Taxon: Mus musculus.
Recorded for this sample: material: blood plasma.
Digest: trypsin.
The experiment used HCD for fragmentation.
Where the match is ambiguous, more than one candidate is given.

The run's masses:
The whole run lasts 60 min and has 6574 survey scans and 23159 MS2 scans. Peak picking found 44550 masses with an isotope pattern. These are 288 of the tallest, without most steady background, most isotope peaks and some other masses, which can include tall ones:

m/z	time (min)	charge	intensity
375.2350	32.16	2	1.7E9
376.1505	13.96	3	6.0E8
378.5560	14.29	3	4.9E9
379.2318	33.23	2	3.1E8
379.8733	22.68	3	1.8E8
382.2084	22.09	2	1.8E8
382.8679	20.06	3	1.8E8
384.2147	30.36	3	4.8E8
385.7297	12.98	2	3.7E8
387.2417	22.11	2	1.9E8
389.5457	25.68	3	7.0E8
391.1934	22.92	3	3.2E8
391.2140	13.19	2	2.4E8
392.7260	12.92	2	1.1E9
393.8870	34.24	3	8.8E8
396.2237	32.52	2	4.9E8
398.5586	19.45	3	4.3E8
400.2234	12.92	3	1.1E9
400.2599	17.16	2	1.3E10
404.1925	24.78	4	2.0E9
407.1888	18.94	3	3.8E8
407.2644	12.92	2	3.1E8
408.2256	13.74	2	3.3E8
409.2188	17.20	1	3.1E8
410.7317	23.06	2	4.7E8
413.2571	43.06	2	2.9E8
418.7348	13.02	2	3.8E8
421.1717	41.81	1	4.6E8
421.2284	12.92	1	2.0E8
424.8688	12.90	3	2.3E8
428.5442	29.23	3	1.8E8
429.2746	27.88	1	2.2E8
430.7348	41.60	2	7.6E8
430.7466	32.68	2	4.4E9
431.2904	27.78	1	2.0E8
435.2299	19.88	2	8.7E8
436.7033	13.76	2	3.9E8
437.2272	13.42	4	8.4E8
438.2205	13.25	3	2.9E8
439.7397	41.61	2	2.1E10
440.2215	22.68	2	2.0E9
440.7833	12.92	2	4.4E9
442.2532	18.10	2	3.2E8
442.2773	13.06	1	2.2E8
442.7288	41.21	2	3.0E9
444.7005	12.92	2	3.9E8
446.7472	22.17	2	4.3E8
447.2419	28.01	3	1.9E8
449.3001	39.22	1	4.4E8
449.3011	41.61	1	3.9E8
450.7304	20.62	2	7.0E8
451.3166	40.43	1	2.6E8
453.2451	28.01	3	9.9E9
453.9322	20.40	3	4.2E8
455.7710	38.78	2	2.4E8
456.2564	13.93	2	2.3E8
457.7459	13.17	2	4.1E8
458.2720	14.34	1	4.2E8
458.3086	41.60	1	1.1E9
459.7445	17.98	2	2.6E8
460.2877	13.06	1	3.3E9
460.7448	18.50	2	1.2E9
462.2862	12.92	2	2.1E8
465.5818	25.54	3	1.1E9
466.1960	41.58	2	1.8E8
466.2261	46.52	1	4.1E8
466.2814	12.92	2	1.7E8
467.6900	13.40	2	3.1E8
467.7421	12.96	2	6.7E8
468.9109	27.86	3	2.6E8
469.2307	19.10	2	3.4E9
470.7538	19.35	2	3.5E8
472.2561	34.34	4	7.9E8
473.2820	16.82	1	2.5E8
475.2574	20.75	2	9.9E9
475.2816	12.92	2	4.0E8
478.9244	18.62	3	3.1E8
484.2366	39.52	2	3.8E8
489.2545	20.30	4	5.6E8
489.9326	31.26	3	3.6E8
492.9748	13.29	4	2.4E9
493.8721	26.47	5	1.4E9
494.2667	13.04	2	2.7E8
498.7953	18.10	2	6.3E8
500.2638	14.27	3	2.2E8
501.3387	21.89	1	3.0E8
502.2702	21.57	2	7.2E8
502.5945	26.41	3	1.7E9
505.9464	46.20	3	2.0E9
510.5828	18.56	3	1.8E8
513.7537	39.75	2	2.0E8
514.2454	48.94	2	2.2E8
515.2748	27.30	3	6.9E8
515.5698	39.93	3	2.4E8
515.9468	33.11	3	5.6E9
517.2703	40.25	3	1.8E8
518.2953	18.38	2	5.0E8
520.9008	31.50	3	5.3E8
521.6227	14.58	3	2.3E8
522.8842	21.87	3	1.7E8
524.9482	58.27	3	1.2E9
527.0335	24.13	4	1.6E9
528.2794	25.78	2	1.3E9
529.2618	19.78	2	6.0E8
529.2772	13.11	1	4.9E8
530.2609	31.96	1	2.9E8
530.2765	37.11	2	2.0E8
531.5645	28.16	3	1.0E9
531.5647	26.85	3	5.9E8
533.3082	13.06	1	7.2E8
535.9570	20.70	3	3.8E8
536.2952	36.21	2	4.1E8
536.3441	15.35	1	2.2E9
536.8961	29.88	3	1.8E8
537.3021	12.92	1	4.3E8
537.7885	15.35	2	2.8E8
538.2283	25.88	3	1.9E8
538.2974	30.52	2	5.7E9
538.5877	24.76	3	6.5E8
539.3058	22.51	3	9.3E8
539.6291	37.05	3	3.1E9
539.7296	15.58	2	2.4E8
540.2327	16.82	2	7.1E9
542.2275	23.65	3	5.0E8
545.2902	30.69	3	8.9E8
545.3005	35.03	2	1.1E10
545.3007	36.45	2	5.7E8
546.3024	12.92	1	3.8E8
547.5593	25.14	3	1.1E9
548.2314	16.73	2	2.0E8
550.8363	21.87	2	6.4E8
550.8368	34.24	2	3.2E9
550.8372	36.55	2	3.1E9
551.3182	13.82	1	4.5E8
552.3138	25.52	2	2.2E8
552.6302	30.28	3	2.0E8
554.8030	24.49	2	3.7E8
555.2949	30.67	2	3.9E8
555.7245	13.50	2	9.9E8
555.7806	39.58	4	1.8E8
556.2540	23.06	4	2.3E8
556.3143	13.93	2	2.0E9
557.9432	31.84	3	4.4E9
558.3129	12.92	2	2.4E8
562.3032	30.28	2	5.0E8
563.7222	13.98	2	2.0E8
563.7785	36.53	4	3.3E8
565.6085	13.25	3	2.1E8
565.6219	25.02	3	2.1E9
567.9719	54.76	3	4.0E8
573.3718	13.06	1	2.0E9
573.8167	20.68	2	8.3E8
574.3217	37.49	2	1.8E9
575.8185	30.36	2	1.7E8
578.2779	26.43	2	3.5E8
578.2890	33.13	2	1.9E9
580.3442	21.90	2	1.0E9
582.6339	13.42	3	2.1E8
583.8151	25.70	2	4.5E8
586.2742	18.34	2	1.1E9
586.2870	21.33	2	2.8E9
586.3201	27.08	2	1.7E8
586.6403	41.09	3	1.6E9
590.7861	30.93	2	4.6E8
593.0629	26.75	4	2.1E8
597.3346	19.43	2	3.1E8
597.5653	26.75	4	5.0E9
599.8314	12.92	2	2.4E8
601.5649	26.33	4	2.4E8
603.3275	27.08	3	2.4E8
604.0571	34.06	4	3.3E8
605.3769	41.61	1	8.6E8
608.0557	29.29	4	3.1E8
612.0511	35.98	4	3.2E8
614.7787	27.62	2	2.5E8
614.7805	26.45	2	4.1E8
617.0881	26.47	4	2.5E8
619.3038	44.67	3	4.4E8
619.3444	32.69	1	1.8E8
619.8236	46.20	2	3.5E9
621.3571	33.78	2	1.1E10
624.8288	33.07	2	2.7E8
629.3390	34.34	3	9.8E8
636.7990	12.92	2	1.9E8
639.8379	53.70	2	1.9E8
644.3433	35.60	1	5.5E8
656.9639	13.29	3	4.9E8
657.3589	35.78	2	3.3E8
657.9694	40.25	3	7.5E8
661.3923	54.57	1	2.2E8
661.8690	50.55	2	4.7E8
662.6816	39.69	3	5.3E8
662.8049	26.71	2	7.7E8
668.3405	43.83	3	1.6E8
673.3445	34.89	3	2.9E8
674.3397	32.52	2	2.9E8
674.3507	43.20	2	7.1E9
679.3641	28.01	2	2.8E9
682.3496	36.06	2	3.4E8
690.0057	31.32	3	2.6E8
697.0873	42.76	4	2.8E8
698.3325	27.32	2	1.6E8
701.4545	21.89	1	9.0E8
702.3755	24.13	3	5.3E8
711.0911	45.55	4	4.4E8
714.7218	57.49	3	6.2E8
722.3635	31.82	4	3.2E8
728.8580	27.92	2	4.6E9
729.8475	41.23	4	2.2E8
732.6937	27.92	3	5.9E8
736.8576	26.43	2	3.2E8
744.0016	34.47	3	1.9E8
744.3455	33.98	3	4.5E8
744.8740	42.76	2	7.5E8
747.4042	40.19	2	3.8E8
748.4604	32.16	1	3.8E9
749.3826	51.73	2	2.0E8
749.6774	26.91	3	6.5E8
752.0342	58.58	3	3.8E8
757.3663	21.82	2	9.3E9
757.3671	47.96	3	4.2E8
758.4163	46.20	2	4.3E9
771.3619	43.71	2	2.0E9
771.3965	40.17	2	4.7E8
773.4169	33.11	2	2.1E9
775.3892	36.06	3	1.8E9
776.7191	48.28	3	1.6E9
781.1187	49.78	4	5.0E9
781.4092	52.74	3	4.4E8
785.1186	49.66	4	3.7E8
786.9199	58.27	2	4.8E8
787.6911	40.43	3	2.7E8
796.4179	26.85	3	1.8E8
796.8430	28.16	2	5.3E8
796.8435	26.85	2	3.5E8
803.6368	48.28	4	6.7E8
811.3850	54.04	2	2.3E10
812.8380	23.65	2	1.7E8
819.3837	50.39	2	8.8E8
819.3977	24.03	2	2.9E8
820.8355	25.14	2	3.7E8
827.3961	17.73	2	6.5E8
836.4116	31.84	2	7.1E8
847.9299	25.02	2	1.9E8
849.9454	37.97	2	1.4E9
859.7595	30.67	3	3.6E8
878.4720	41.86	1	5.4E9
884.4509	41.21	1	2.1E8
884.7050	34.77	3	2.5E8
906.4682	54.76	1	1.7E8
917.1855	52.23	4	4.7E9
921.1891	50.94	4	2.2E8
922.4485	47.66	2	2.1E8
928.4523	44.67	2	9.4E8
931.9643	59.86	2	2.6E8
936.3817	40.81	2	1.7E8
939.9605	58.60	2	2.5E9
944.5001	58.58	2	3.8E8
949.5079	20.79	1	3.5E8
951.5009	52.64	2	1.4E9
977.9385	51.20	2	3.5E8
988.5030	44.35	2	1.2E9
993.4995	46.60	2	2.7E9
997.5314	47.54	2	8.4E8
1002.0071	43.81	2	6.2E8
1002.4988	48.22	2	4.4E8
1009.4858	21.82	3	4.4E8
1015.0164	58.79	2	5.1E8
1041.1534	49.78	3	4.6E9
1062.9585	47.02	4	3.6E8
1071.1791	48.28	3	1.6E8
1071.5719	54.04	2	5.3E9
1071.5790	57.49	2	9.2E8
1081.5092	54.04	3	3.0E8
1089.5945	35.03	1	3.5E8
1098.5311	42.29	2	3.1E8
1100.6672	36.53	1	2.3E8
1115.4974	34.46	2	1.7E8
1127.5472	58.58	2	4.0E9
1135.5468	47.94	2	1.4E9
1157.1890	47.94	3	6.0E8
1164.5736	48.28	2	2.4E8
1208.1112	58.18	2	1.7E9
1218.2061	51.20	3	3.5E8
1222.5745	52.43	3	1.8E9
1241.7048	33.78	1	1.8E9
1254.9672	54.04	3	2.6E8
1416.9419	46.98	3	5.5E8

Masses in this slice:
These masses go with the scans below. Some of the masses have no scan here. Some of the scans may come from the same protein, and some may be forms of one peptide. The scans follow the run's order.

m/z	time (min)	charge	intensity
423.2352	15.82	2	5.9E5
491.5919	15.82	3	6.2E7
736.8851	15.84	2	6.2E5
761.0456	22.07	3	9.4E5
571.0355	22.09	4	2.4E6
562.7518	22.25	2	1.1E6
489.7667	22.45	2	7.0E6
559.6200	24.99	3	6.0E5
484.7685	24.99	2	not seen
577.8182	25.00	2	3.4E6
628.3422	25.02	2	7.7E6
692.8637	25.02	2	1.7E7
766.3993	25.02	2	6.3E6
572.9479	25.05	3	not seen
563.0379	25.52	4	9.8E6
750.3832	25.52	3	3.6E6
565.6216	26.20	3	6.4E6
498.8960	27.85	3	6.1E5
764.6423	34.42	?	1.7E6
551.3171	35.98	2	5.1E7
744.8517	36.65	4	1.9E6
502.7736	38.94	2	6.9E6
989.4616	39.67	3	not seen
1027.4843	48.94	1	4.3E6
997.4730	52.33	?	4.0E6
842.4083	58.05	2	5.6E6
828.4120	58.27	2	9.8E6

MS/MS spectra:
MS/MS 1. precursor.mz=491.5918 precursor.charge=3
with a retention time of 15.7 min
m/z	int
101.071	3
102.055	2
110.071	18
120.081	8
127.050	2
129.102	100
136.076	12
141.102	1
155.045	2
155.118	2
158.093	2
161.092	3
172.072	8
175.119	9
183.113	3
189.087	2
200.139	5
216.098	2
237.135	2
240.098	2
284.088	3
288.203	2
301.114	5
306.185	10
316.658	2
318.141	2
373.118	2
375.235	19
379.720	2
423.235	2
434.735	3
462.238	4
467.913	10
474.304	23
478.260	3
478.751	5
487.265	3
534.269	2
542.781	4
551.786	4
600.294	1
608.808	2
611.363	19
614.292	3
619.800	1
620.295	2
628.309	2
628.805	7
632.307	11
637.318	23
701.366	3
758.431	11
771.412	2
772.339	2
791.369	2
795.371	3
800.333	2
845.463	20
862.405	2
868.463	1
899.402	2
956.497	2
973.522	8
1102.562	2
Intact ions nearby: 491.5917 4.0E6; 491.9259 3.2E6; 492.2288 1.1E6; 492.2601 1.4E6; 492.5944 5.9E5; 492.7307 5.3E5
Sequence: AKGNEQSFHVSLR 99%
Peak labels:
* 474.304 = y4+
* 637.318 = y11++
* 845.463 = y7+
* 611.363 = y5+
* 375.235 = y3+
* 110.071 = Imm-H
* 758.431 = y6+
* 467.913 = y12+++
* 306.185 = y5++
* 175.119 = y1+
* 172.072 = int(GN)
* 120.081 = b3-H2O++
* 973.522 = y8+
* 628.805 = y11-NH3++
* 200.139 = b2+
* 301.114 = int(GNE)
* 478.751 = y8-NH3++
* 542.781 = y9-H2O++
* 551.786 = y9++
* 183.113 = b2-NH3+
* 701.366 = y12++
* 478.260 = y8-H2O++
* 487.265 = y8++
* 101.071 = Imm-Q
* 608.808 = y10++
* 1102.562 = y9+
* 956.497 = y8-NH3+
* 102.055 = Imm-E
* 628.309 = b6+
* 379.720 = y6++
* 423.235 = y7++
* 216.098 = int(QS)
* 158.093 = y1-NH3+
* 237.135 = int(HV)
* 288.203 = y2+
* 862.405 = b8+
* 600.294 = y10-NH3++

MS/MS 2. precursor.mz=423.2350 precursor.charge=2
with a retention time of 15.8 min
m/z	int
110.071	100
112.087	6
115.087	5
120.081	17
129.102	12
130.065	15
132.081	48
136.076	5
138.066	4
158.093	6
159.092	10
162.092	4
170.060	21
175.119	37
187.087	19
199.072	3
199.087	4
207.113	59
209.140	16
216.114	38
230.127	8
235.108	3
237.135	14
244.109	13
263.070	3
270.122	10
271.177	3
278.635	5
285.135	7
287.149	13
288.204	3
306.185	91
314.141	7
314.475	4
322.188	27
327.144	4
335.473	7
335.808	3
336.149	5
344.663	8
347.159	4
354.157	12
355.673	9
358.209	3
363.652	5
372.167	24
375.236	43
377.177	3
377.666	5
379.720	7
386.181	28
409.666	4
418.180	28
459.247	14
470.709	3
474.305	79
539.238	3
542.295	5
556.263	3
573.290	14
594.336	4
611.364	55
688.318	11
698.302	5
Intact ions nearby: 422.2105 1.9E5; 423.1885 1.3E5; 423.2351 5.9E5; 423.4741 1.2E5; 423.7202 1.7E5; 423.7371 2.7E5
Relative to scan 1, the neutral mass is about 627.30 Da lighter. The two peak together, so the shorter may have broken off the longer in the ion source. Recurring here: that scan's y1+, y2+, y3+, y4+, y5+, y5++ and y6++. Moved by the same mass: scan 1's b8+ to 235.108 (b2+ here).
Sequence: SFHVSLR 99%
Peak labels:
* 110.071 = Imm-H
* 306.185 = y5++
* 474.305 = y4+
* 207.113 = a2+
* 611.364 = y5+
* 375.236 = y3+
* 175.119 = y1+
* 372.167 = b3+
* 120.081 = Imm-F
* 209.140 = int(HV-CO)
* 237.135 = int(HV)
* 354.157 = b3-H2O+
* 379.720 = y6++
* 285.135 = int(FH)
* 112.087 = Imm-R-NH3
* 158.093 = y1-NH3+
* 594.336 = y5-NH3+
* 288.204 = y2+
* 235.108 = b2+
* 271.177 = y2-NH3+
* 358.209 = y3-NH3+

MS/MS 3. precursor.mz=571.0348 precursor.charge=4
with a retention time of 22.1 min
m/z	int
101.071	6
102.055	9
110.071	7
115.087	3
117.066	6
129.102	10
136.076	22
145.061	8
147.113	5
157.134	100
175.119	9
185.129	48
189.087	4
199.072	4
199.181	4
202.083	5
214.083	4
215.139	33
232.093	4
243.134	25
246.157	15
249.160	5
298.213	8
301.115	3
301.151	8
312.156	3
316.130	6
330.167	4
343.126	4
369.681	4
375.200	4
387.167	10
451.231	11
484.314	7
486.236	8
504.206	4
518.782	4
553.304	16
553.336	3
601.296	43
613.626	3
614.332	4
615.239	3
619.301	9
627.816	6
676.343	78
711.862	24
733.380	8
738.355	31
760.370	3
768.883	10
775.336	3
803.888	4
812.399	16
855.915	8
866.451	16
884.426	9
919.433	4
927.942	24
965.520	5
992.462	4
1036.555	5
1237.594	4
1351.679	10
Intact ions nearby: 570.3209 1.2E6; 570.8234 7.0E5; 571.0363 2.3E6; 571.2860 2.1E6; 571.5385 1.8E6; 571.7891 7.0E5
Sequence: AILESGSSNAPW(+31.99)AVKHPEEAR 90%
Peak labels:
* 157.134 = a2+
* 676.343 = y11++
* 185.129 = b2+
* 601.296 = y5+
* 215.139 = int(LE-CO)
* 738.355 = y6+
* 243.134 = int(LE)
* 711.862 = y12++
* 927.942 = y17++
* 812.399 = y14++
* 866.451 = y7+
* 553.304 = b6-H2O+
* 246.157 = y2+
* 451.231 = y11+++
* 1351.679 = y11+
* 768.883 = y13++
* 387.167 = int(APW(+31.99))
* 884.426 = y16++
* 619.301 = y10-NH3++
* 102.055 = Imm-E
* 175.119 = y1+
* 301.151 = y5++
* 486.236 = y4-H2O+
* 298.213 = b3+
* 855.915 = y15++
* 145.061 = int(SG)
* 110.071 = Imm-H
* 627.816 = y10++
* 316.130 = int(PW(+31.99))
* 117.066 = int(SG-CO)
* 1036.555 = y9+
* 965.520 = y8+
* 202.083 = int(SN)
* 803.888 = y14-NH3++
* 919.433 = y17-NH3++
* 369.681 = y6++
* 1237.594 = y10-NH3+
* 992.462 = y18++
* 518.782 = y9++
* 214.083 = int(SGS-H2O)
* 232.093 = int(SGS)
* 375.200 = y3+
* 330.167 = int(LES)
* 614.332 = int(PW(+31.99)AVK)
* 760.370 = y13-NH3++
* 312.156 = int(LES-H2O)

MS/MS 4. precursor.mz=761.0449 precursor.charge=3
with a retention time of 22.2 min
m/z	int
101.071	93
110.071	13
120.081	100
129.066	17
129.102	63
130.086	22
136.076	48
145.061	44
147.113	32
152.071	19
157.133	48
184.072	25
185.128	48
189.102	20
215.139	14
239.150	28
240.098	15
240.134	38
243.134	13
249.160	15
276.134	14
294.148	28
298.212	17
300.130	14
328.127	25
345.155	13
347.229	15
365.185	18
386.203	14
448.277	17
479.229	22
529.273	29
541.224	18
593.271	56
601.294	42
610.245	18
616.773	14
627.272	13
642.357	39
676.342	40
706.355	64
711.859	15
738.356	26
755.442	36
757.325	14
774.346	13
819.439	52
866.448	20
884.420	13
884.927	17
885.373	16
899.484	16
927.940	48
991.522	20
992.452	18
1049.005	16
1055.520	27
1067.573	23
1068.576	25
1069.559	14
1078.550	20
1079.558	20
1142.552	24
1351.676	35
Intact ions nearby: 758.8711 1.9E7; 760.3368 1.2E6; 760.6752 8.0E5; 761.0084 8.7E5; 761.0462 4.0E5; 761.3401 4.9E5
Sequence: AILESGSSNAPW(+31.99)AVKHPEEAR 35%
Peak labels:
* 185.128 = b2+
* 927.940 = y17++
* 157.133 = a2+
* 601.294 = y5+
* 676.342 = y11++
* 1351.676 = y11+
* 738.356 = y6+
* 866.448 = y7+
* 992.452 = y18++
* 884.927 = y16++ isotope
* 298.212 = b3+
* 1049.005 = y19++
* 711.859 = y12++
* 884.420 = y16++
* 110.071 = Imm-H

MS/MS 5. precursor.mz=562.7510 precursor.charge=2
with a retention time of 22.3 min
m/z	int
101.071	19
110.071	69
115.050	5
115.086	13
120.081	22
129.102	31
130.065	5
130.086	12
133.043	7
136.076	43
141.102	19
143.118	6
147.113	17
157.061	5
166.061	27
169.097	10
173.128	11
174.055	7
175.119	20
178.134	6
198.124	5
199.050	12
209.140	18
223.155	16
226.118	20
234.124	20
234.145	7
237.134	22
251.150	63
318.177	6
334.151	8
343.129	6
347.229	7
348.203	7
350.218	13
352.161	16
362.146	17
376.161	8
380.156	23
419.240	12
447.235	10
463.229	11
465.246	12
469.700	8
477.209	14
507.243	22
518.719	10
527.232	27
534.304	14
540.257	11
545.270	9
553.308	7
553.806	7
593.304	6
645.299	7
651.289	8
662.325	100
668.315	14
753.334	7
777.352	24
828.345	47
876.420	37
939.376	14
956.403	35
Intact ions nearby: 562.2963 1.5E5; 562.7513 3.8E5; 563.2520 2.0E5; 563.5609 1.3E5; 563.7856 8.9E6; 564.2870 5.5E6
Sequence: APQC(+57.02)QFW(+31.99)R 90%
Peak labels:
* 828.345 = y5+
* 956.403 = y6+
* 527.232 = y7++
* 120.081 = Imm-F
* 175.119 = y1+
* 141.102 = a2+
* 101.071 = Imm-Q
* 668.315 = y4+
* 939.376 = y6-NH3+
* 540.257 = y3+
* 169.097 = b2+
* 518.719 = y7-NH3++
* 376.161 = y2-NH3+
* 651.289 = y4-NH3+
* 133.043 = Imm-C(cam)

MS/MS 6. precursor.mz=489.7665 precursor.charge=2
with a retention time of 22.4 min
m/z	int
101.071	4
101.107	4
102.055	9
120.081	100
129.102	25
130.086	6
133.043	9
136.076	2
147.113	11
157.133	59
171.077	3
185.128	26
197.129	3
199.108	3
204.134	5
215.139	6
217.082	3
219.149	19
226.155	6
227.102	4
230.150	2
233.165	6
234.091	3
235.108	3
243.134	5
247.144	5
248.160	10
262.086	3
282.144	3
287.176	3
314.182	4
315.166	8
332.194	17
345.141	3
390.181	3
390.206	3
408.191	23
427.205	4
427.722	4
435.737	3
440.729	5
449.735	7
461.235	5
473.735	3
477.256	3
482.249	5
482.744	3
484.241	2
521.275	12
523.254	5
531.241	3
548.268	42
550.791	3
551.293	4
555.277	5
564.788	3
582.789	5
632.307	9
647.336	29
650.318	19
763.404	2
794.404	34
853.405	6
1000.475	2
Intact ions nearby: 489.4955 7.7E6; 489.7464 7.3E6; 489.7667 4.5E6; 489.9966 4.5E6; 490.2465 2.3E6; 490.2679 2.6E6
Sequence: ALFVSEQGK 99%
Peak labels:
* 120.081 = Imm-F
* 157.133 = a2+
* 548.268 = y5+
* 794.404 = y7+
* 647.336 = b6+
* 185.128 = b2+
* 129.102 = y1-H2O+
* 219.149 = int(FV-CO)
* 332.194 = b3+
* 147.113 = y1+
* 102.055 = Imm-E
* 315.166 = y3-NH3+
* 130.086 = y1-NH3+
* 204.134 = y2+
* 247.144 = int(FV)
* 461.235 = y4+
* 101.071 = Imm-Q
* 101.107 = Imm-K
* 314.182 = y3-H2O+
* 345.141 = int(SEQ)
* 217.082 = int(SE)
* 531.241 = y5-NH3+
Probable second peptide in the scan: KPEEAKNTM(+15.99)FLEIC(+57.02)TK, 4+, precursor 489.49. Ions: b2+ 226.155, y2+ 248.160, y3+ 408.191, b4+ 484.241, y4+ 521.275, b5+ 555.277, y5+ 650.318, y6+ 763.404

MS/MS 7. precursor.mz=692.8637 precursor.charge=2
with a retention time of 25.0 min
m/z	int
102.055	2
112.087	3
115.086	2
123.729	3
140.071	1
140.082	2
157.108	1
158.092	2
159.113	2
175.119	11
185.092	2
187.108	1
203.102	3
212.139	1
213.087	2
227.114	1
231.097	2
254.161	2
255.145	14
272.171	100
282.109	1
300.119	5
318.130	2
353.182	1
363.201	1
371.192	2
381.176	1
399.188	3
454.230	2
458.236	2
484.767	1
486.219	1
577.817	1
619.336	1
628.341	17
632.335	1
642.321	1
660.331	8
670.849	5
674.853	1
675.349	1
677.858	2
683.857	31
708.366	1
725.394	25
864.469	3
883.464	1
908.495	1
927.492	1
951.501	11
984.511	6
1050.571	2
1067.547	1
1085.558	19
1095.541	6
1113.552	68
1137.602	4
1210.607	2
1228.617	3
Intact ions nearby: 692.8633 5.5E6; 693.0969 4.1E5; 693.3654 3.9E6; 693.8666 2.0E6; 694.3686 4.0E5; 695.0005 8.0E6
Sequence: ETSVSRPGLGEPR 99%
Peak labels:
* 272.171 = y2+
* 1113.552 = b11+
* 683.857 = prec-H2O++
* 725.394 = y7+
* 1085.558 = a11+
* 628.341 = y6+
* 255.145 = y2-NH3+
* 951.501 = y9-NH3+
* 175.119 = y1+
* 660.331 = b6+
* 984.511 = b10+
* 1095.541 = b11-H2O+
* 300.119 = b3-H2O+
* 1137.602 = y11-NH3+
* 112.087 = Imm-R-NH3
* 399.188 = b4-H2O+
* 203.102 = a2+
* 864.469 = y8-NH3+
* 318.130 = b3+
* 1210.607 = b12+
* 213.087 = b2-H2O+
* 1050.571 = y10-NH3+
* 231.097 = b2+
* 159.113 = int(SV-CO)
* 158.092 = y1-NH3+
* 254.161 = y2-H2O+
* 454.230 = int(PGLGE)
* 102.055 = a1+
* 458.236 = y4+
* 577.817 = y11++
* 927.492 = b9+
* 642.321 = b6-H2O+
* 619.336 = y12-H2O++
* 157.108 = y1-H2O+
* 187.108 = int(SV)
* 632.335 = a6+
* 486.219 = b5-H2O+
* 708.366 = y7-NH3+
* 484.767 = y9++
* 363.201 = y7++

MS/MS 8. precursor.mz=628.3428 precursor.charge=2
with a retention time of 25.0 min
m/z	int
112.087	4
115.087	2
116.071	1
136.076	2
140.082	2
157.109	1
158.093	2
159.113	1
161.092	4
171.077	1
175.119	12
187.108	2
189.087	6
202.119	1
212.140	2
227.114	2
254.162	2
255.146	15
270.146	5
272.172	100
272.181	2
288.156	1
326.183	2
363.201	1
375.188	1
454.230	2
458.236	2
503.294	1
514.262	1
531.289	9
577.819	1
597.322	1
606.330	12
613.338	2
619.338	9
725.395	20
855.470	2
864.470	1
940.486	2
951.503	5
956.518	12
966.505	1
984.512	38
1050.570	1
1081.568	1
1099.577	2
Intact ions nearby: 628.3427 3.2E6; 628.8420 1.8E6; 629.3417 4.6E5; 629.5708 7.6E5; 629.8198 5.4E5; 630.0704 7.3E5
Relative to scan 7, the neutral mass is about 129.04 Da lighter. The two peak together, so the shorter may have broken off the longer in the ion source. The peaks in common include scan 7's y1+, y2+, y4+, y7+, y7++ and y11++. Shifted by that mass: that scan's b3+ to 189.087 (b2+ here), b6+ to 531.289 (b5+ here), b10+ to 855.470 (b9+ here), b11+ to 984.512 (b10+ here), b12+ to 1081.568 (b11+ here).
Sequence: TSVSRPGLGEPR 99%
Peak labels:
* 272.172 = y2+
* 984.512 = b10+
* 725.395 = y7+
* 255.146 = y2-NH3+
* 175.119 = y1+
* 956.518 = a10+
* 619.338 = prec-H2O++
* 531.289 = b5+
* 189.087 = b2+
* 270.146 = b3-H2O+
* 951.503 = y9-NH3+
* 112.087 = Imm-R-NH3
* 161.092 = a2+
* 158.093 = y1-NH3+
* 855.470 = b9+
* 254.162 = y2-H2O+
* 454.230 = int(PGLGE)
* 187.108 = int(SV)
* 458.236 = y4+
* 363.201 = y7++
* 503.294 = a5+
* 159.113 = int(SV-CO)
* 157.109 = y1-H2O+
* 1050.570 = y10-NH3+
* 171.077 = b2-H2O+
* 514.262 = b5-NH3+
* 864.470 = y8-NH3+
* 966.505 = b10-H2O+
* 577.819 = y11++
* 1081.568 = b11+
* 288.156 = b3+
* 375.188 = b4+

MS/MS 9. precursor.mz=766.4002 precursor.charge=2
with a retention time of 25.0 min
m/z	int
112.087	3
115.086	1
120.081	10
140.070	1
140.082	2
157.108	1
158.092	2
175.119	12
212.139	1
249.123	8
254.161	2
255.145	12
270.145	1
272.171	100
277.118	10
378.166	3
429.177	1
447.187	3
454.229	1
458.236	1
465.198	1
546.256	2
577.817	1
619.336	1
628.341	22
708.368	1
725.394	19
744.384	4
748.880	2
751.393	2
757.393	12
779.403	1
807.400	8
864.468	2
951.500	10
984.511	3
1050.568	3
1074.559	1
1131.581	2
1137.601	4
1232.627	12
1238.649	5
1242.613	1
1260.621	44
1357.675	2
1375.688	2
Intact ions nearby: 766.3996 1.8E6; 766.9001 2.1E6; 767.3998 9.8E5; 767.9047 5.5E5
Relative to scan 7, this peptide measures about 147.07 Da heavier. The two peak together, so the shorter may have broken off the longer in the ion source. The peaks in common include scan 7's y1+, y2+, y4+, y6+, y7+ and y11++. Moved by the same mass: scan 7's b2+ to 378.166 (b3+ here), b3+ to 465.198 (b4+ here), b6+ to 807.400 (b7+ here), b9+ to 1074.559 (b10+ here), b10+ to 1131.581 (b11+ here).
Sequence: FETSVSRPGLGEPR 99%
Peak labels:
* 272.171 = y2+
* 1260.621 = b12+
* 628.341 = y6+
* 725.394 = y7+
* 1232.627 = a12+
* 757.393 = prec-H2O++
* 255.145 = y2-NH3+
* 175.119 = y1+
* 277.118 = b2+
* 951.500 = y9-NH3+
* 120.081 = Imm-F
* 249.123 = a2+
* 807.400 = b7+
* 1238.649 = y12-NH3+
* 1137.601 = y11-NH3+
* 112.087 = Imm-R-NH3
* 447.187 = b4-H2O+
* 1050.568 = y10-NH3+
* 378.166 = b3+
* 1131.581 = b11+
* 864.468 = y8-NH3+
* 254.161 = y2-H2O+
* 158.092 = y1-NH3+
* 1357.675 = b13+
* 546.256 = b5-H2O+
* 458.236 = y4+
* 619.336 = y12-H2O++
* 454.229 = int(PGLGE)
* 708.368 = y7-NH3+
* 1242.613 = b12-H2O+
* 577.817 = y11++
* 465.198 = b4+
* 157.108 = y1-H2O+
* 779.403 = a7+
* 1074.559 = b10+

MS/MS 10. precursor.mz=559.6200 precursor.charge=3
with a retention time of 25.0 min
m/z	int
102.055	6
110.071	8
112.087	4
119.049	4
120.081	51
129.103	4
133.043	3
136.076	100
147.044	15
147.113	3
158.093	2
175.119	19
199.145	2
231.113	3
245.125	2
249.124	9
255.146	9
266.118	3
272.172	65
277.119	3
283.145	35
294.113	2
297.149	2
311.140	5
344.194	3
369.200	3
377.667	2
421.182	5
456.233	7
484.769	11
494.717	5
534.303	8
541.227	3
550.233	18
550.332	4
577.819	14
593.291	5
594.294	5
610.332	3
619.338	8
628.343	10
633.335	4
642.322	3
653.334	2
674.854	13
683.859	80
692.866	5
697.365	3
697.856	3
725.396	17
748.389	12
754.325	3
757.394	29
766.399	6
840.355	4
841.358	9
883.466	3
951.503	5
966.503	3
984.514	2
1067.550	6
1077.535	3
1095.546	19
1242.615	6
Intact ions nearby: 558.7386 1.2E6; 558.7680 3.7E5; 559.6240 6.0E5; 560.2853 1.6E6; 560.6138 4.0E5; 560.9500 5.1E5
Compared with scan 9, the neutral mass is about 145.05 Da heavier. Recurring here: that scan's y1+, y2+, y6+, y7+ and y11++.
Sequence: YFET(-18.01)SVSRPGLGEPR 85%
Peak labels:
* 136.076 = Imm-Y
* 683.859 = y13++
* 272.172 = y2+
* 120.081 = Imm-F
* 283.145 = a2+
* 757.394 = y14++
* 175.119 = y1+
* 725.396 = y7+
* 577.819 = y11++
* 674.854 = y13-H2O++
* 748.389 = y14-H2O++
* 484.769 = y9++
* 628.343 = y6+
* 255.146 = y2-NH3+
* 249.124 = int(FE-CO)
* 534.303 = y10++
* 619.338 = y12++
* 102.055 = Imm-E
* 951.503 = y9-NH3+
* 311.140 = b2+
* 112.087 = Imm-R-NH3
* 610.332 = y6-H2O+
* 277.119 = int(FE)
* 158.093 = y1-NH3+

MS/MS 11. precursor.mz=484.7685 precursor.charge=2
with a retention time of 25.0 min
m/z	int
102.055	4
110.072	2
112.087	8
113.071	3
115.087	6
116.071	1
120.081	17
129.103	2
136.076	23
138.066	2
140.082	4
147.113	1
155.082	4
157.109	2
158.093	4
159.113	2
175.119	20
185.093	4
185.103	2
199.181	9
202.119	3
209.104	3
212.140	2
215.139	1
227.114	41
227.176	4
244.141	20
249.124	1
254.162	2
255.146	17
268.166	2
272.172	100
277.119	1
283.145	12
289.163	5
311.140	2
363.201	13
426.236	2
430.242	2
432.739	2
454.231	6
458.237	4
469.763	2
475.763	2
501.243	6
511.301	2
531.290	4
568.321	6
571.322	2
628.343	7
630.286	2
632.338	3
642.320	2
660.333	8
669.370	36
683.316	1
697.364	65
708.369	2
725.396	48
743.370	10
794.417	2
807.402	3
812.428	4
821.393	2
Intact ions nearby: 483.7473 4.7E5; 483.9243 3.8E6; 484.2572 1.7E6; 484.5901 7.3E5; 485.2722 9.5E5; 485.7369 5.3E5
Relative to scan 8, this peptide measures about 287.15 Da lighter. Recurring here: scan 8's y1+, y2+, y4+, y7+ and y7++. Shifted by that mass: that scan's b5+ to 244.141 (b2+ here), b9+ to 568.321 (b6+ here), b10+ to 697.364 (b7+ here), b11+ to 794.417 (b8+ here).
Sequence: SRPGLGEPR 99%
Peak labels:
* 272.172 = y2+
* 697.364 = b7+
* 725.396 = y7+
* 227.114 = b2-NH3+
* 669.370 = a7+
* 244.141 = b2+
* 175.119 = y1+
* 255.146 = y2-NH3+
* 363.201 = y7++
* 112.087 = Imm-R-NH3
* 628.343 = y6+
* 568.321 = b6+
* 454.231 = int(PGLGE)
* 158.093 = y1-NH3+
* 155.082 = int(PG)
* 102.055 = Imm-E
* 458.237 = y4+
* 571.322 = y5+
* 254.162 = y2-H2O+
* 794.417 = b8+
* 268.166 = int(PGL)
* 157.109 = y1-H2O+
* 475.763 = prec-H2O++
* 511.301 = b5+
* 432.739 = y8-NH3++
* 708.369 = y7-NH3+

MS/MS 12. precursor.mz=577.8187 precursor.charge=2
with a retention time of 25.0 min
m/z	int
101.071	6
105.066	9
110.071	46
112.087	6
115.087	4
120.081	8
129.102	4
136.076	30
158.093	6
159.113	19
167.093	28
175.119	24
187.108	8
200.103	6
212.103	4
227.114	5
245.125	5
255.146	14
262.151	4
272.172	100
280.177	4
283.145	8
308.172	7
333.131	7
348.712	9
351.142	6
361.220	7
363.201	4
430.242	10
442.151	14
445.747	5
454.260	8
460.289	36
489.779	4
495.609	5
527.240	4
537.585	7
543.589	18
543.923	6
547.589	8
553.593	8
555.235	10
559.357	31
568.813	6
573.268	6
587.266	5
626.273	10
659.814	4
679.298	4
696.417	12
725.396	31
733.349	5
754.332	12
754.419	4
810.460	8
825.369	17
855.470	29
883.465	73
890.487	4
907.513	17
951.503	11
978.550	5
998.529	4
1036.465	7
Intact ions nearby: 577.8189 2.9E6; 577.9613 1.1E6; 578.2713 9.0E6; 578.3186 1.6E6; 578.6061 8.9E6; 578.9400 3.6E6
Against scan 8, the neutral mass is about 101.05 Da lighter. The two peak together, so the shorter may have broken off the longer in the ion source. The peaks in common include scan 8's y1+, y2+, y7+ and y7++. Shifted by that mass: scan 8's b3+ to 187.108 (b2+ here), b5+ to 430.242 (b4+ here), b9+ to 754.419 (b8+ here), b10+ to 883.465 (b9+ here).
Sequence: SVSRPGLGEPR 99%
Peak labels:
* 272.172 = y2+
* 883.465 = b9+
* 725.396 = y7+
* 855.470 = a9+
* 175.119 = y1+
* 159.113 = a2+
* 255.146 = y2-NH3+
* 951.503 = y9-NH3+
* 430.242 = b4+
* 187.108 = b2+
* 112.087 = Imm-R-NH3
* 568.813 = prec-H2O++
* 158.093 = y1-NH3+
* 754.419 = b8+
* 363.201 = y7++

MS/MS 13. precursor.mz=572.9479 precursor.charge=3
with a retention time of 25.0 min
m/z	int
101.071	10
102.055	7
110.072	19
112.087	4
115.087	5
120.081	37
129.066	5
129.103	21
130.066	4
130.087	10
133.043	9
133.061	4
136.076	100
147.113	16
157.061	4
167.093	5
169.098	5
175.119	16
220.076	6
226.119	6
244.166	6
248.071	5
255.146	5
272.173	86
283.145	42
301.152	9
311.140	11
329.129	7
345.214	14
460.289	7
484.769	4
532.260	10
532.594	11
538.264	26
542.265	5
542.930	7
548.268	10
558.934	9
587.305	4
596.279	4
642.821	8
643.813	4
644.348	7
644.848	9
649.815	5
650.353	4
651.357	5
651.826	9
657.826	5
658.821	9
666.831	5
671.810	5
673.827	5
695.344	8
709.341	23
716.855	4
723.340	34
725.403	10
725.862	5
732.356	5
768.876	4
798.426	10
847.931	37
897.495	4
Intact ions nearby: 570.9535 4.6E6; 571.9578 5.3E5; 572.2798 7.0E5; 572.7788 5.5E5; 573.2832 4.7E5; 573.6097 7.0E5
Sequence: YFETSVSRPGLGEPR with a sodium ion in place of a proton (+21.982 Da) (unlocalised) 40%
Peak labels:
* 136.076 = Imm-Y
* 272.173 = y2+
* 283.145 = a2+
* 120.081 = Imm-F
* 723.340 = b13++
* 175.119 = y1+
* 311.140 = b2+
* 725.403 = y7+
* 658.821 = b12++
* 695.344 = y13-NH3++
* 102.055 = Imm-E
* 255.146 = y2-NH3+
* 649.815 = b12-H2O++
* 768.876 = y14-NH3++
* 484.769 = y9++
* 112.087 = Imm-R-NH3

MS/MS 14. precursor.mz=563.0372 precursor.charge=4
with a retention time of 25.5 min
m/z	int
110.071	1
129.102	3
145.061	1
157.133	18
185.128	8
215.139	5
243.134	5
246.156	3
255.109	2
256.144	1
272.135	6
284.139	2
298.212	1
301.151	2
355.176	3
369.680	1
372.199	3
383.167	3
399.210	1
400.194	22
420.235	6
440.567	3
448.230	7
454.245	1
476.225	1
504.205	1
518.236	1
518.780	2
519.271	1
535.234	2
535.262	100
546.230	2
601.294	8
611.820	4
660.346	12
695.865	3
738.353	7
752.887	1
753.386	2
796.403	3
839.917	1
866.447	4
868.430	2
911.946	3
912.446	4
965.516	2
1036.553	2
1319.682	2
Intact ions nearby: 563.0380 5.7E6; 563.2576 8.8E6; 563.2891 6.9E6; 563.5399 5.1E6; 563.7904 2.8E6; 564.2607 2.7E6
Against scan 3, this peptide measures about 31.99 Da lighter. Shared peaks include that scan's y5+, y5++, y6+, y6++, y7+, y8+, y9+ and y9++. Shifted by that mass, divided by the ion's charge: scan 3's y10++ to 611.820, y11+ to 1319.682, y11++ to 660.346, y11+++ to 440.567, y12++ to 695.865.
Sequence: AILESGSSNAPWAVKHPEEAR 99%
Peak labels:
* 157.133 = a2+
* 660.346 = y11++
* 185.128 = b2+
* 601.294 = y5+
* 738.353 = y6+
* 912.446 = b10-H2O+
* 866.447 = y7+
* 611.820 = y10++
* 440.567 = y11+++
* 911.946 = y17++
* 246.156 = y2+
* 355.176 = int(APW)
* 695.865 = y12++
* 796.403 = y14++
* 518.780 = y9++
* 868.430 = y16++
* 1036.553 = y9+
* 965.516 = y8+
* 1319.682 = y11+
* 301.151 = y5++
* 753.386 = y13++ isotope
* 298.212 = b3+
* 752.887 = y13++
* 839.917 = y15++
* 110.071 = Imm-H
* 454.245 = int(PWAV)
* 369.680 = y6++

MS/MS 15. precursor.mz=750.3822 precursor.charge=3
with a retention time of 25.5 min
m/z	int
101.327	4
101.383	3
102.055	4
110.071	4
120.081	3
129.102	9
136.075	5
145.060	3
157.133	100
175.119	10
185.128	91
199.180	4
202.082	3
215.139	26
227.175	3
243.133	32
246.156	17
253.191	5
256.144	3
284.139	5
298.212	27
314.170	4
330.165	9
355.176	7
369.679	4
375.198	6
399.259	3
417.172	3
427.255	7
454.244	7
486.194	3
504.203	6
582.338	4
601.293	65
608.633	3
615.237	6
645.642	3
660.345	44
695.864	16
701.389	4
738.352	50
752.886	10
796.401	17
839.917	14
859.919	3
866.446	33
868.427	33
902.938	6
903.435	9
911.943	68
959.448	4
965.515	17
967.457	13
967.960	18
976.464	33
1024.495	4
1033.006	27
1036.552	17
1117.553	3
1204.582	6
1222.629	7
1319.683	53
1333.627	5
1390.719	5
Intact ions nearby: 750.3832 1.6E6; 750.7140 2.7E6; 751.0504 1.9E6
The same neutral mass as scan 14, in a different charge state and at about the same time. Shared peaks include scan 14's y11+, y11++, y12++, y13++, y14++, y15++, y16++ and y17++.
Sequence: AILESGSSNAPWAVKHPEEAR 99%
Peak labels:
* 157.133 = a2+
* 185.128 = b2+
* 911.943 = y17++
* 601.293 = y5+
* 1319.683 = y11+
* 738.352 = y6+
* 660.345 = y11++
* 976.464 = y18++
* 866.446 = y7+
* 868.427 = y16++
* 243.133 = int(LE)
* 298.212 = b3+
* 1033.006 = y19++
* 215.139 = int(LE-CO)
* 967.960 = y18-NH3++
* 246.156 = y2+
* 965.515 = y8+
* 796.401 = y14++
* 1036.552 = y9+
* 695.864 = y12++
* 839.917 = y15++
* 967.457 = y18-H2O++
* 752.886 = y13++
* 175.119 = y1+
* 903.435 = y17-NH3++
* 330.165 = int(LES)
* 355.176 = int(APW)
* 454.244 = int(PWAV)
* 1222.629 = y10+
* 427.255 = b4+
* 375.198 = y3+
* 902.938 = y17-H2O++
* 284.139 = int(PW)
* 1390.719 = y12+
* 369.679 = y6++
* 110.071 = Imm-H
* 582.338 = int(PWAVK)
* 102.055 = Imm-E
* 1024.495 = y19-NH3++
* 199.180 = int(IL-CO)
* 227.175 = int(IL)
* 399.259 = a4+
* 145.060 = int(SG)
* 859.919 = y16-NH3++
* 202.082 = int(SN)
* 256.144 = int(PW-CO)

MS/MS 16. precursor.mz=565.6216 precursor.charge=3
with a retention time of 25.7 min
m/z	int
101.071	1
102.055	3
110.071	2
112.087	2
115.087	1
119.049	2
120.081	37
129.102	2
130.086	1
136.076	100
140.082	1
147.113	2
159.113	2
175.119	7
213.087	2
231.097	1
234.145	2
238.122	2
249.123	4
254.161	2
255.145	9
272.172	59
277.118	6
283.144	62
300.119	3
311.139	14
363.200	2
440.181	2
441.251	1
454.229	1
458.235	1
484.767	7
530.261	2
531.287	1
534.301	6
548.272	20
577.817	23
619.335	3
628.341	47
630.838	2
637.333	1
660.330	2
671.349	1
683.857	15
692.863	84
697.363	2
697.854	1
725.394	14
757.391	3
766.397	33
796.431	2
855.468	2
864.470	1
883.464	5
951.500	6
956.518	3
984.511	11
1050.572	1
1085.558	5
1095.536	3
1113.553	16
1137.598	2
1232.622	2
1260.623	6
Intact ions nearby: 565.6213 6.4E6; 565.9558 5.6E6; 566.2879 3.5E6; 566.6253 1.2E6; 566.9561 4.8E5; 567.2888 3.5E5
Against scan 10, this peptide measures about 18.00 Da heavier. Recurring here: scan 10's b2+, y1+, y2+, y6+, y7+, y9++, y10++ and y11++. Shifted by that mass, divided by the ion's charge: that scan's y13++ to 692.863, y14++ to 766.397.
Sequence: YFETSVSRPGLGEPR 99%
Peak labels:
* 136.076 = Imm-Y
* 692.863 = y13++
* 283.144 = a2+
* 272.172 = y2+
* 628.341 = y6+
* 120.081 = Imm-F
* 766.397 = y14++
* 577.817 = y11++
* 683.857 = y13-H2O++
* 725.394 = y7+
* 311.139 = b2+
* 255.145 = y2-NH3+
* 175.119 = y1+
* 484.767 = y9++
* 534.301 = y10++
* 277.118 = int(FE)
* 951.500 = y9-NH3+
* 249.123 = int(FE-CO)
* 757.391 = y14-H2O++
* 619.335 = y12-H2O++
* 102.055 = Imm-E
* 440.181 = b3+
* 213.087 = int(ET-H2O)
* 1137.598 = y11-NH3+
* 254.161 = y2-H2O+
* 363.200 = y7++
* 112.087 = Imm-R-NH3
* 441.251 = y8++
* 458.235 = y4+
* 864.470 = y8-NH3+
* 454.229 = int(PGLGE)
* 231.097 = int(ET)
* 1050.572 = y10-NH3+

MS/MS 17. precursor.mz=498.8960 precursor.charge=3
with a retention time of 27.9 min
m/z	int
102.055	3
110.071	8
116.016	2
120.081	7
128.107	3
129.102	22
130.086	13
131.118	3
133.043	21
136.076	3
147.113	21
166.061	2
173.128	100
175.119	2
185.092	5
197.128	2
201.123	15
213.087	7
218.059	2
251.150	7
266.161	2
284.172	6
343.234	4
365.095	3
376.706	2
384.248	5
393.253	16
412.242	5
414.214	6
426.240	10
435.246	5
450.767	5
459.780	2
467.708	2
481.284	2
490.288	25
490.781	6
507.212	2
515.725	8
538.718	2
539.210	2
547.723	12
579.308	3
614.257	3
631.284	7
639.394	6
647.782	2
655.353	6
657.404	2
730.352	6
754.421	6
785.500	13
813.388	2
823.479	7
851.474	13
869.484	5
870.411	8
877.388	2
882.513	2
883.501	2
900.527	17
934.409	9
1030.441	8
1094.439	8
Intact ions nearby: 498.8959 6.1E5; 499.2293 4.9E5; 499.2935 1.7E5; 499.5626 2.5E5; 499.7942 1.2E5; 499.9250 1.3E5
Sequence: SLSLC(+57.02)GM(+15.99)VW(+31.99)EHK 90%
Peak labels:
* 173.128 = a2+
* 129.102 = y1-H2O+
* 133.043 = Imm-C(cam)
* 147.113 = y1+
* 201.123 = b2+
* 130.086 = y1-NH3+
* 547.723 = y8++
* 934.409 = y7+
* 870.411 = y7-CH4SO+
* 515.725 = y8-CH4SO++
* 110.071 = Imm-H
* 1030.441 = y8-CH4SO+
* 1094.439 = y8+
* 631.284 = y4+
* 730.352 = y5+
* 284.172 = y2+
* 614.257 = y4-NH3+
* 102.055 = Imm-E
* 365.095 = int(C(+57.02)GM(+15.99))
* 218.059 = int(C(+57.02)G)
* 266.161 = y2-H2O+
* 538.718 = y8-H2O++
* 647.782 = y10++
* 539.210 = y8-NH3++
* 467.708 = y7++
* 813.388 = y6-CH4SO+
* 877.388 = y6+

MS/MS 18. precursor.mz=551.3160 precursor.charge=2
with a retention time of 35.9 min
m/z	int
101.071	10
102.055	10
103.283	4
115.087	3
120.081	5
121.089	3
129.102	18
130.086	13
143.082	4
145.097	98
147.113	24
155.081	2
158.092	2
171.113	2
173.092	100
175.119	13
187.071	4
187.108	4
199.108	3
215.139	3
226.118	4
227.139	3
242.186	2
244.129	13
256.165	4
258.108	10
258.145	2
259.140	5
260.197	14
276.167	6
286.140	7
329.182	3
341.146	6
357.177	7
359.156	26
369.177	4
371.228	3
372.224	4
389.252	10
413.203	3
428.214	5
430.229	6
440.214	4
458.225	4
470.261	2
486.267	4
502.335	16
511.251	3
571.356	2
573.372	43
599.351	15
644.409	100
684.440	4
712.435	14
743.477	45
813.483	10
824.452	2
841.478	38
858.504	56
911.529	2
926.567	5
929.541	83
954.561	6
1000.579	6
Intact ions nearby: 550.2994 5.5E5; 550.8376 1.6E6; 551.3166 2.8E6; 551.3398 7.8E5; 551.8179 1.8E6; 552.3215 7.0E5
Sequence: TAADVAAIITR 99%
Peak labels:
* 173.092 = b2+
* 644.409 = y6+
* 145.097 = a2+
* 929.541 = y9+
* 858.504 = y8+
* 743.477 = y7+
* 573.372 = y5+
* 841.478 = y8-NH3+
* 359.156 = b4+
* 502.335 = y4+
* 244.129 = b3+
* 175.119 = y1+
* 389.252 = y3+
* 258.108 = int(AAD)
* 357.177 = int(AADV)
* 286.140 = int(ADV)
* 1000.579 = y10+
* 276.167 = y2+
* 430.229 = a5+
* 341.146 = b4-H2O+
* 259.140 = y2-NH3+
* 372.224 = y3-NH3+
* 143.082 = int(AA)
* 187.071 = int(AD)
* 458.225 = b5+
* 440.214 = b5-H2O+
* 256.165 = int(AAI)
* 226.118 = b3-H2O+
* 115.087 = int(AA-CO)
* 215.139 = int(IT)
* 511.251 = b6-H2O+
* 155.081 = b2-H2O+
* 158.092 = y1-NH3+
* 171.113 = int(VA)
* 911.529 = y9-H2O+

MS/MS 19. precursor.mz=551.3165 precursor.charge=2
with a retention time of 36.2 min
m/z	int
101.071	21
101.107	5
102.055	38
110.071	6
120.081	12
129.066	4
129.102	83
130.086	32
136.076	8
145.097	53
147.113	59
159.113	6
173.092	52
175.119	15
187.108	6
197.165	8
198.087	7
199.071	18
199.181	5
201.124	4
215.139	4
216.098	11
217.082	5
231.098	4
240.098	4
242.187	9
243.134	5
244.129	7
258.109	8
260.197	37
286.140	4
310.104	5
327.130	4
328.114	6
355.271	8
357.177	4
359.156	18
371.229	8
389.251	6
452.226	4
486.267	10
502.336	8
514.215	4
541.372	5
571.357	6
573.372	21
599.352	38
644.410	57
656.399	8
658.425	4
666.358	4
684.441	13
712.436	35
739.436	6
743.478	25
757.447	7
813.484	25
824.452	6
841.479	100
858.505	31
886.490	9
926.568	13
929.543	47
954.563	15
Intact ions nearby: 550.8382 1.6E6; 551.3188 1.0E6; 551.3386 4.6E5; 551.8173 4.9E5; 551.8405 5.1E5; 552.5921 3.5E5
Same precursor as scan 18 and at about the same time. Shared peaks include that scan's y1+, y3+, y4+, y5+, y6+, y7+, y8+ and y9+.
Sequence: TAADVAAIITR 99%
Peak labels:
* 841.479 = y8-NH3+
* 644.410 = y6+
* 145.097 = a2+
* 173.092 = b2+
* 929.543 = y9+
* 858.505 = y8+
* 743.478 = y7+
* 573.372 = y5+
* 359.156 = b4+
* 175.119 = y1+
* 258.109 = int(AAD)
* 502.336 = y4+
* 244.129 = b3+
* 389.251 = y3+
* 215.139 = int(IT)
* 357.177 = int(AADV)
* 286.140 = int(ADV)

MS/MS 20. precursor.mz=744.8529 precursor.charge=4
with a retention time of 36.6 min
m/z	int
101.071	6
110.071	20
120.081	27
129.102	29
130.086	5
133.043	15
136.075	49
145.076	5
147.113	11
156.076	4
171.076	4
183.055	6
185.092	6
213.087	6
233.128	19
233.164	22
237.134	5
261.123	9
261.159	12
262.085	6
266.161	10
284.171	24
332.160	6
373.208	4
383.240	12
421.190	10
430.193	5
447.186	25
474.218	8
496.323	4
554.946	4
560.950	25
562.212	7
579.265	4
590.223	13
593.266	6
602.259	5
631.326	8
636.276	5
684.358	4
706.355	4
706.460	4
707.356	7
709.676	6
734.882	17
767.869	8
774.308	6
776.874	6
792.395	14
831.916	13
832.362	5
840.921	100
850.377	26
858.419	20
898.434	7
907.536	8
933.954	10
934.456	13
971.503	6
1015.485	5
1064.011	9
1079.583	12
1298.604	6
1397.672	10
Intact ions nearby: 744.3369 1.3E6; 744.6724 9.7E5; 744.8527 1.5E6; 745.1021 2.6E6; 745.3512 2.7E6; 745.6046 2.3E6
Sequence: FLC(+57.02)TGGVDPYADPN(+0.98)TC(+57.02)KGDSGGPLIVHK 99%
Peak labels:
* 840.921 = y16++
* 136.075 = Imm-Y
* 129.102 = y1-H2O+
* 120.081 = Imm-F
* 850.377 = b8+
* 447.186 = int(DPYA)
* 560.950 = y16+++
* 284.171 = y2+
* 233.164 = a2+
* 110.071 = Imm-H
* 233.128 = int(PY-CO)
* 734.882 = y14++
* 133.043 = Imm-C(cam)
* 792.395 = y15++
* 831.916 = y16-H2O++
* 934.456 = y18++ isotope
* 383.240 = y3+
* 261.159 = b2+
* 1079.583 = y11+
* 147.113 = y1+
* 266.161 = y2-H2O+
* 421.190 = b3+
* 933.954 = y18++
* 1064.011 = y20++
* 261.123 = int(PY)
* 907.536 = y9+
* 898.434 = y17++
* 185.092 = int(DP-CO)
* 332.160 = int(PYA)
* 213.087 = int(DP)
* 262.085 = int(C(+57.02)T)
* 709.676 = y20+++
* 1015.485 = y19++
* 832.362 = b8-H2O+
* 636.276 = b6+
* 130.086 = y1-NH3+
* 237.134 = int(VH)
* 602.259 = int(PN(+0.98)TC(+57.02)K)
* 579.265 = b5+
* 706.460 = y6+
* 684.358 = y13++
* 496.323 = y4+

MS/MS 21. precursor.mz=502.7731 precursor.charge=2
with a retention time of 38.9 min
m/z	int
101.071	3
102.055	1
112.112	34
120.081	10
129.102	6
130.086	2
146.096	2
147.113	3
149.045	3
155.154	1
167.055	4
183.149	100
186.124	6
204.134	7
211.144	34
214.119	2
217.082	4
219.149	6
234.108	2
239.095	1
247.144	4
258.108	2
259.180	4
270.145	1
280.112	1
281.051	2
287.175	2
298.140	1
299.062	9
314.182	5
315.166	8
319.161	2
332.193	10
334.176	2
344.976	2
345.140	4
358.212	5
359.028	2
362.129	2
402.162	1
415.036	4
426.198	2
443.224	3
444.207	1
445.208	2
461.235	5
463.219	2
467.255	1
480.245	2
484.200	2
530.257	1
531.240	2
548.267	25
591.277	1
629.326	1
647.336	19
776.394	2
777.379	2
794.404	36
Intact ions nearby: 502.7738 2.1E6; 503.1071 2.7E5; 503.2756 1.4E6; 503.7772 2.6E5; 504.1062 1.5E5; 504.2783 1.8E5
Relative to scan 6, this peptide measures about 26.01 Da heavier. The peaks in common include that scan's y1+, y2+, y4+, y5+ and y7+. Moved by the same mass: that scan's b2+ to 211.144, b3+ to 358.212.
Sequence: (+26.02)-ALFVSEQGK 75%
Peak labels:
* 183.149 = a2+
* 794.404 = y7+
* 211.144 = b2+
* 548.267 = y5+
* 647.336 = y6+
* 332.193 = y3+
* 120.081 = Imm-F
* 315.166 = y3-NH3+
* 204.134 = y2+
* 219.149 = int(FV-CO)
* 129.102 = y1-H2O+
* 186.124 = y2-H2O+
* 358.212 = b3+
* 314.182 = y3-H2O+
* 461.235 = y4+
* 345.140 = int(SEQ)
* 247.144 = int(FV)
* 217.082 = int(SE)
* 101.071 = Imm-Q
* 147.113 = y1+
* 443.224 = y4-H2O+
* 531.240 = y5-NH3+
* 130.086 = y1-NH3+
* 777.379 = y7-NH3+
* 334.176 = int(FVS)
* 776.394 = y7-H2O+
* 463.219 = int(FVSE)
* 258.108 = int(EQ)
* 444.207 = y4-NH3+
* 402.162 = int(SEQG)
* 530.257 = y5-H2O+
* 102.055 = Imm-E
* 629.326 = y6-H2O+

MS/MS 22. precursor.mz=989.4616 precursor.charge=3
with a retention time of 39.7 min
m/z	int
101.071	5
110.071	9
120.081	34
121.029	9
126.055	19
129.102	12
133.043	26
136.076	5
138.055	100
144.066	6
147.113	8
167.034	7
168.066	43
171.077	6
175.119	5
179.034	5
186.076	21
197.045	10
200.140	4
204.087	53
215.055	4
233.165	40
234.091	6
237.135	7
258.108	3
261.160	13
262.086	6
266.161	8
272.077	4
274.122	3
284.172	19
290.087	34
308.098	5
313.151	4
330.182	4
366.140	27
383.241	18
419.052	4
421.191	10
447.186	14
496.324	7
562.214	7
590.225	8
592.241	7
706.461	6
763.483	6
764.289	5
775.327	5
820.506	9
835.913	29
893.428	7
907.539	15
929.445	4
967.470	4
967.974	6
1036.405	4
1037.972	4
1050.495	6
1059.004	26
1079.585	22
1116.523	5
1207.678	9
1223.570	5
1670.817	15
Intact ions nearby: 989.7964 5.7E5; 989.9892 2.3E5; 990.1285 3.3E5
Relative to scan 20, this peptide measures about 10.02 Da lighter. Recurring here: that scan's b3+, y1+, y2+, y3+, y4+, y6+, y9+ and y11+. Shifted by that mass, divided by the ion's charge: that scan's y16++ to 835.913, y17++ to 893.428, y20++ to 1059.004.
Sequence: FLC(+57.02)TGGVDPYADPNTC(+47.98)KGDSGGPLIVHK 85%
Peak labels:
* 233.165 = a2+
* 120.081 = Imm-F
* 835.913 = y16++
* 1059.004 = y20++
* 133.043 = Imm-C(cam)
* 1079.585 = y11+
* 284.172 = y2+
* 383.241 = y3+
* 1670.817 = y16+
* 907.539 = y9+
* 447.186 = int(DPYA)
* 261.160 = b2+
* 129.102 = y1-H2O+
* 421.191 = b3+
* 110.071 = Imm-H
* 820.506 = y8+
* 1207.678 = y12+
* 266.161 = y2-H2O+
* 147.113 = y1+
* 592.241 = int(PNTC(+47.98)K)
* 496.324 = y4+
* 893.428 = y17++
* 706.461 = y6+
* 1050.495 = y20-NH3++
* 763.483 = y7+
* 136.076 = Imm-Y
* 1116.523 = y21++
* 313.151 = int(PNT)

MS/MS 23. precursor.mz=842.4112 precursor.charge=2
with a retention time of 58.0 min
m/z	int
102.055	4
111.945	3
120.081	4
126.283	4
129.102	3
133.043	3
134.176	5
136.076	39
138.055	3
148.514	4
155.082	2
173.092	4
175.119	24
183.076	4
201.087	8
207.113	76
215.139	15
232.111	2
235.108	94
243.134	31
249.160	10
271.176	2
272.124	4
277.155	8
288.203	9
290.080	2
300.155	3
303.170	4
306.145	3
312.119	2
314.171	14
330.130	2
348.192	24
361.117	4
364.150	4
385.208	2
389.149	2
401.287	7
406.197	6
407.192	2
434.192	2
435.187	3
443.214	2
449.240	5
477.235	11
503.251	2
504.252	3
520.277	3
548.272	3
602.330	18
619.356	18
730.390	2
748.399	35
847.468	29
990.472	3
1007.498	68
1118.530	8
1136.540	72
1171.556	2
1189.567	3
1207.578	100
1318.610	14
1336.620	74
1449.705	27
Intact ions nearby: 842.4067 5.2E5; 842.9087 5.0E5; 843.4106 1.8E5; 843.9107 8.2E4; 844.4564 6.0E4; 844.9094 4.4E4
Sequence: AYLEAEC(+57.02)VEW(+31.99)LLR 90%
Peak labels:
* 1207.578 = y9+
* 235.108 = b2+
* 207.113 = a2+
* 1336.620 = y10+
* 1136.540 = y8+
* 1007.498 = y7+
* 136.076 = Imm-Y
* 748.399 = y5+
* 243.134 = int(LE)
* 847.468 = y6+
* 1449.705 = y11+
* 348.192 = b3+
* 175.119 = y1+
* 619.356 = y4+
* 602.330 = y4-NH3+
* 215.139 = int(LE-CO)
* 314.171 = int(LEA)
* 1318.610 = y10-H2O+
* 477.235 = b4+
* 249.160 = int(YL-CO)
* 288.203 = y2+
* 201.087 = int(EA)
* 1118.530 = y8-H2O+
* 277.155 = int(YL)
* 401.287 = y3+
* 406.197 = int(YLE)
* 449.240 = a4+
* 102.055 = Imm-E
* 173.092 = int(EA-CO)
* 183.076 = int(EA-H2O)
* 361.117 = int(AEC(+57.02))
* 548.272 = b5+
* 1189.567 = y9-H2O+
* 504.252 = y7++
* 133.043 = Imm-C(cam)
* 520.277 = a5+
* 990.472 = y7-NH3+
* 330.130 = int(EAE)
* 443.214 = int(LEAE)
* 312.119 = int(EAE-H2O)
* 730.390 = y5-H2O+
* 290.080 = int(EC(+57.02))
* 271.176 = y2-NH3+
* 389.149 = int(EC(+57.02)V)

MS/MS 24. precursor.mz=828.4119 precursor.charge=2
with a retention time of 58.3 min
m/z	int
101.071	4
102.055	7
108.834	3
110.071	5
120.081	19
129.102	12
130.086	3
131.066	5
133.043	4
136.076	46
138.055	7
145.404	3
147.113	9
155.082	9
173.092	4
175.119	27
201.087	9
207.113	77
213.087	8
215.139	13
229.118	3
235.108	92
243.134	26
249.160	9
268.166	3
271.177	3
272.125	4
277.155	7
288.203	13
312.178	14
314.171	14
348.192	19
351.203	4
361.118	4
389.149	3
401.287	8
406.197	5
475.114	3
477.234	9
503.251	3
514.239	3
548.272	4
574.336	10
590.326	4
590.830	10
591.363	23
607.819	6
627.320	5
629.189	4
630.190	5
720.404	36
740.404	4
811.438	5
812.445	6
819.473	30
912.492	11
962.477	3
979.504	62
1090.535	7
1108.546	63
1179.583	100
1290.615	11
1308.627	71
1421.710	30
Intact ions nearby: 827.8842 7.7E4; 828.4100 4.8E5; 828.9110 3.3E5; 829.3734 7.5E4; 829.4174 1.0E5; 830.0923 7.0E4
Against scan 23, the neutral mass is about 28.00 Da lighter. Shared peaks include scan 23's b2+, b3+, b4+, b5+, y1+, y2+ and y3+. Moved by the same mass: that scan's y4+ to 591.363, y5+ to 720.404, y6+ to 819.473, y7+ to 979.504, y8+ to 1108.546.
Sequence: AYLEAEC(+57.02)VEW(+3.99)LLR 90%
Peak labels:
* 1179.583 = y9+
* 235.108 = b2+
* 207.113 = a2+
* 1308.627 = y10+
* 1108.546 = y8+
* 979.504 = y7+
* 136.076 = Imm-Y
* 720.404 = y5+
* 1421.710 = y11+
* 819.473 = y6+
* 175.119 = y1+
* 243.134 = int(LE)
* 591.363 = y4+
* 348.192 = b3+
* 314.171 = int(LEA)
* 215.139 = int(LE-CO)
* 288.203 = y2+
* 1290.615 = y10-H2O+
* 574.336 = y4-NH3+
* 249.160 = int(YL-CO)
* 201.087 = int(EA)
* 477.234 = b4+
* 401.287 = y3+
* 102.055 = Imm-E
* 1090.535 = y8-H2O+
* 277.155 = int(YL)
* 406.197 = int(YLE)
* 361.118 = int(AEC(+57.02))
* 133.043 = Imm-C(cam)
* 173.092 = int(EA-CO)
* 548.272 = b5+
* 271.177 = y2-NH3+
* 962.477 = y7-NH3+
* 229.118 = int(VE)
* 389.149 = int(EC(+57.02)V)

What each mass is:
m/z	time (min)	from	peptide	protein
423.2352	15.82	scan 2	SFHVSLR	H2-Q10
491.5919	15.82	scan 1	AKGNEQSFHVSLR	H2-Q10
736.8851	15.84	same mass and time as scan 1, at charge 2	AKGNEQSFHVSLR	H2-Q10
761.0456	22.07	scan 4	AILESGSSNAPW(+31.99)AVKHPEEAR (only a guess)	Bche, if the peptide is right
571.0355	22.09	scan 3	AILESGSSNAPW(+31.99)AVKHPEEAR	Bche
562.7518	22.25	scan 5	APQC(+57.02)QFW(+31.99)R	Bche
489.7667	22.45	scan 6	ALFVSEQGK	Complement C2 (B8JJN0)
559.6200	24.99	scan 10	YFET(-18.01)SVSRPGLGEPR	H2-Q10
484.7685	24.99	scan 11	SRPGLGEPR	H2-Q10 (or a close relative)
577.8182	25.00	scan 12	SVSRPGLGEPR	H2-Q10
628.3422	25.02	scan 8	TSVSRPGLGEPR	H2-Q10
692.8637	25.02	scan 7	ETSVSRPGLGEPR	H2-Q10
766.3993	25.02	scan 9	FETSVSRPGLGEPR	H2-Q10
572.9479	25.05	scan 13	YFETSVSRPGLGEPR + a sodium ion in place of a proton (+21.982 Da) (site open) (only a guess)	H2-Q10, if the peptide is right
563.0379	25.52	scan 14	AILESGSSNAPWAVKHPEEAR	Bche
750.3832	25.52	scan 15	AILESGSSNAPWAVKHPEEAR	Bche
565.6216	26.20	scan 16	YFETSVSRPGLGEPR	H2-Q10
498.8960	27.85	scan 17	SLSLC(+57.02)GM(+15.99)VW(+31.99)EHK	Complement C2 (B8JJN0)
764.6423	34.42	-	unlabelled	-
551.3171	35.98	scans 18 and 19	TAADVAAIITR	H2-Q10
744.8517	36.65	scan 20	FLC(+57.02)TGGVDPYADPN(+0.98)TC(+57.02)KGDSGGPLIVHK	Complement C2 (B8JJN0)
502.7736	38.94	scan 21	(+26.02)-ALFVSEQGK (uncertain)	Complement C2 (B8JJN0), if the peptide is right
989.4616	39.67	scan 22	FLC(+57.02)TGGVDPYADPNTC(+47.98)KGDSGGPLIVHK	Complement C2 (B8JJN0)
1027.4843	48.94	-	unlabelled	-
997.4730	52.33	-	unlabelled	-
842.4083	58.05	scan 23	AYLEAEC(+57.02)VEW(+31.99)LLR	H2-Q10
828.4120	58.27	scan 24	AYLEAEC(+57.02)VEW(+3.99)LLR	H2-Q10

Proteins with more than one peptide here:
- Scans 1, 2, 7, 8, 9, 10, 11, 12, 16, 18, 19, 23 and 24: 10 peptides of H-2 class I histocompatibility antigen, Q10 alpha chain (H2-Q10, P01898). These scans cover residues 31-45, 91-103, 158-168 and 182-194 of its 325 residues. 1 of the peptides could also come from a close relative. Scan 13 may belong here too.
- Scans 3, 5, 14 and 15: 2 peptides of Cholinesterase (Bche, Q03311). These scans cover residues 249-269 and 545-552 of its 603 residues. Scan 4 may belong here too.
- Scans 6, 17, 20 and 22: 3 peptides of Complement C2 (Gm20547, B8JJN0). These scans cover residues 986-997, 1142-1150 and 1192-1219 of its 1276 residues. Scan 21 may belong here too.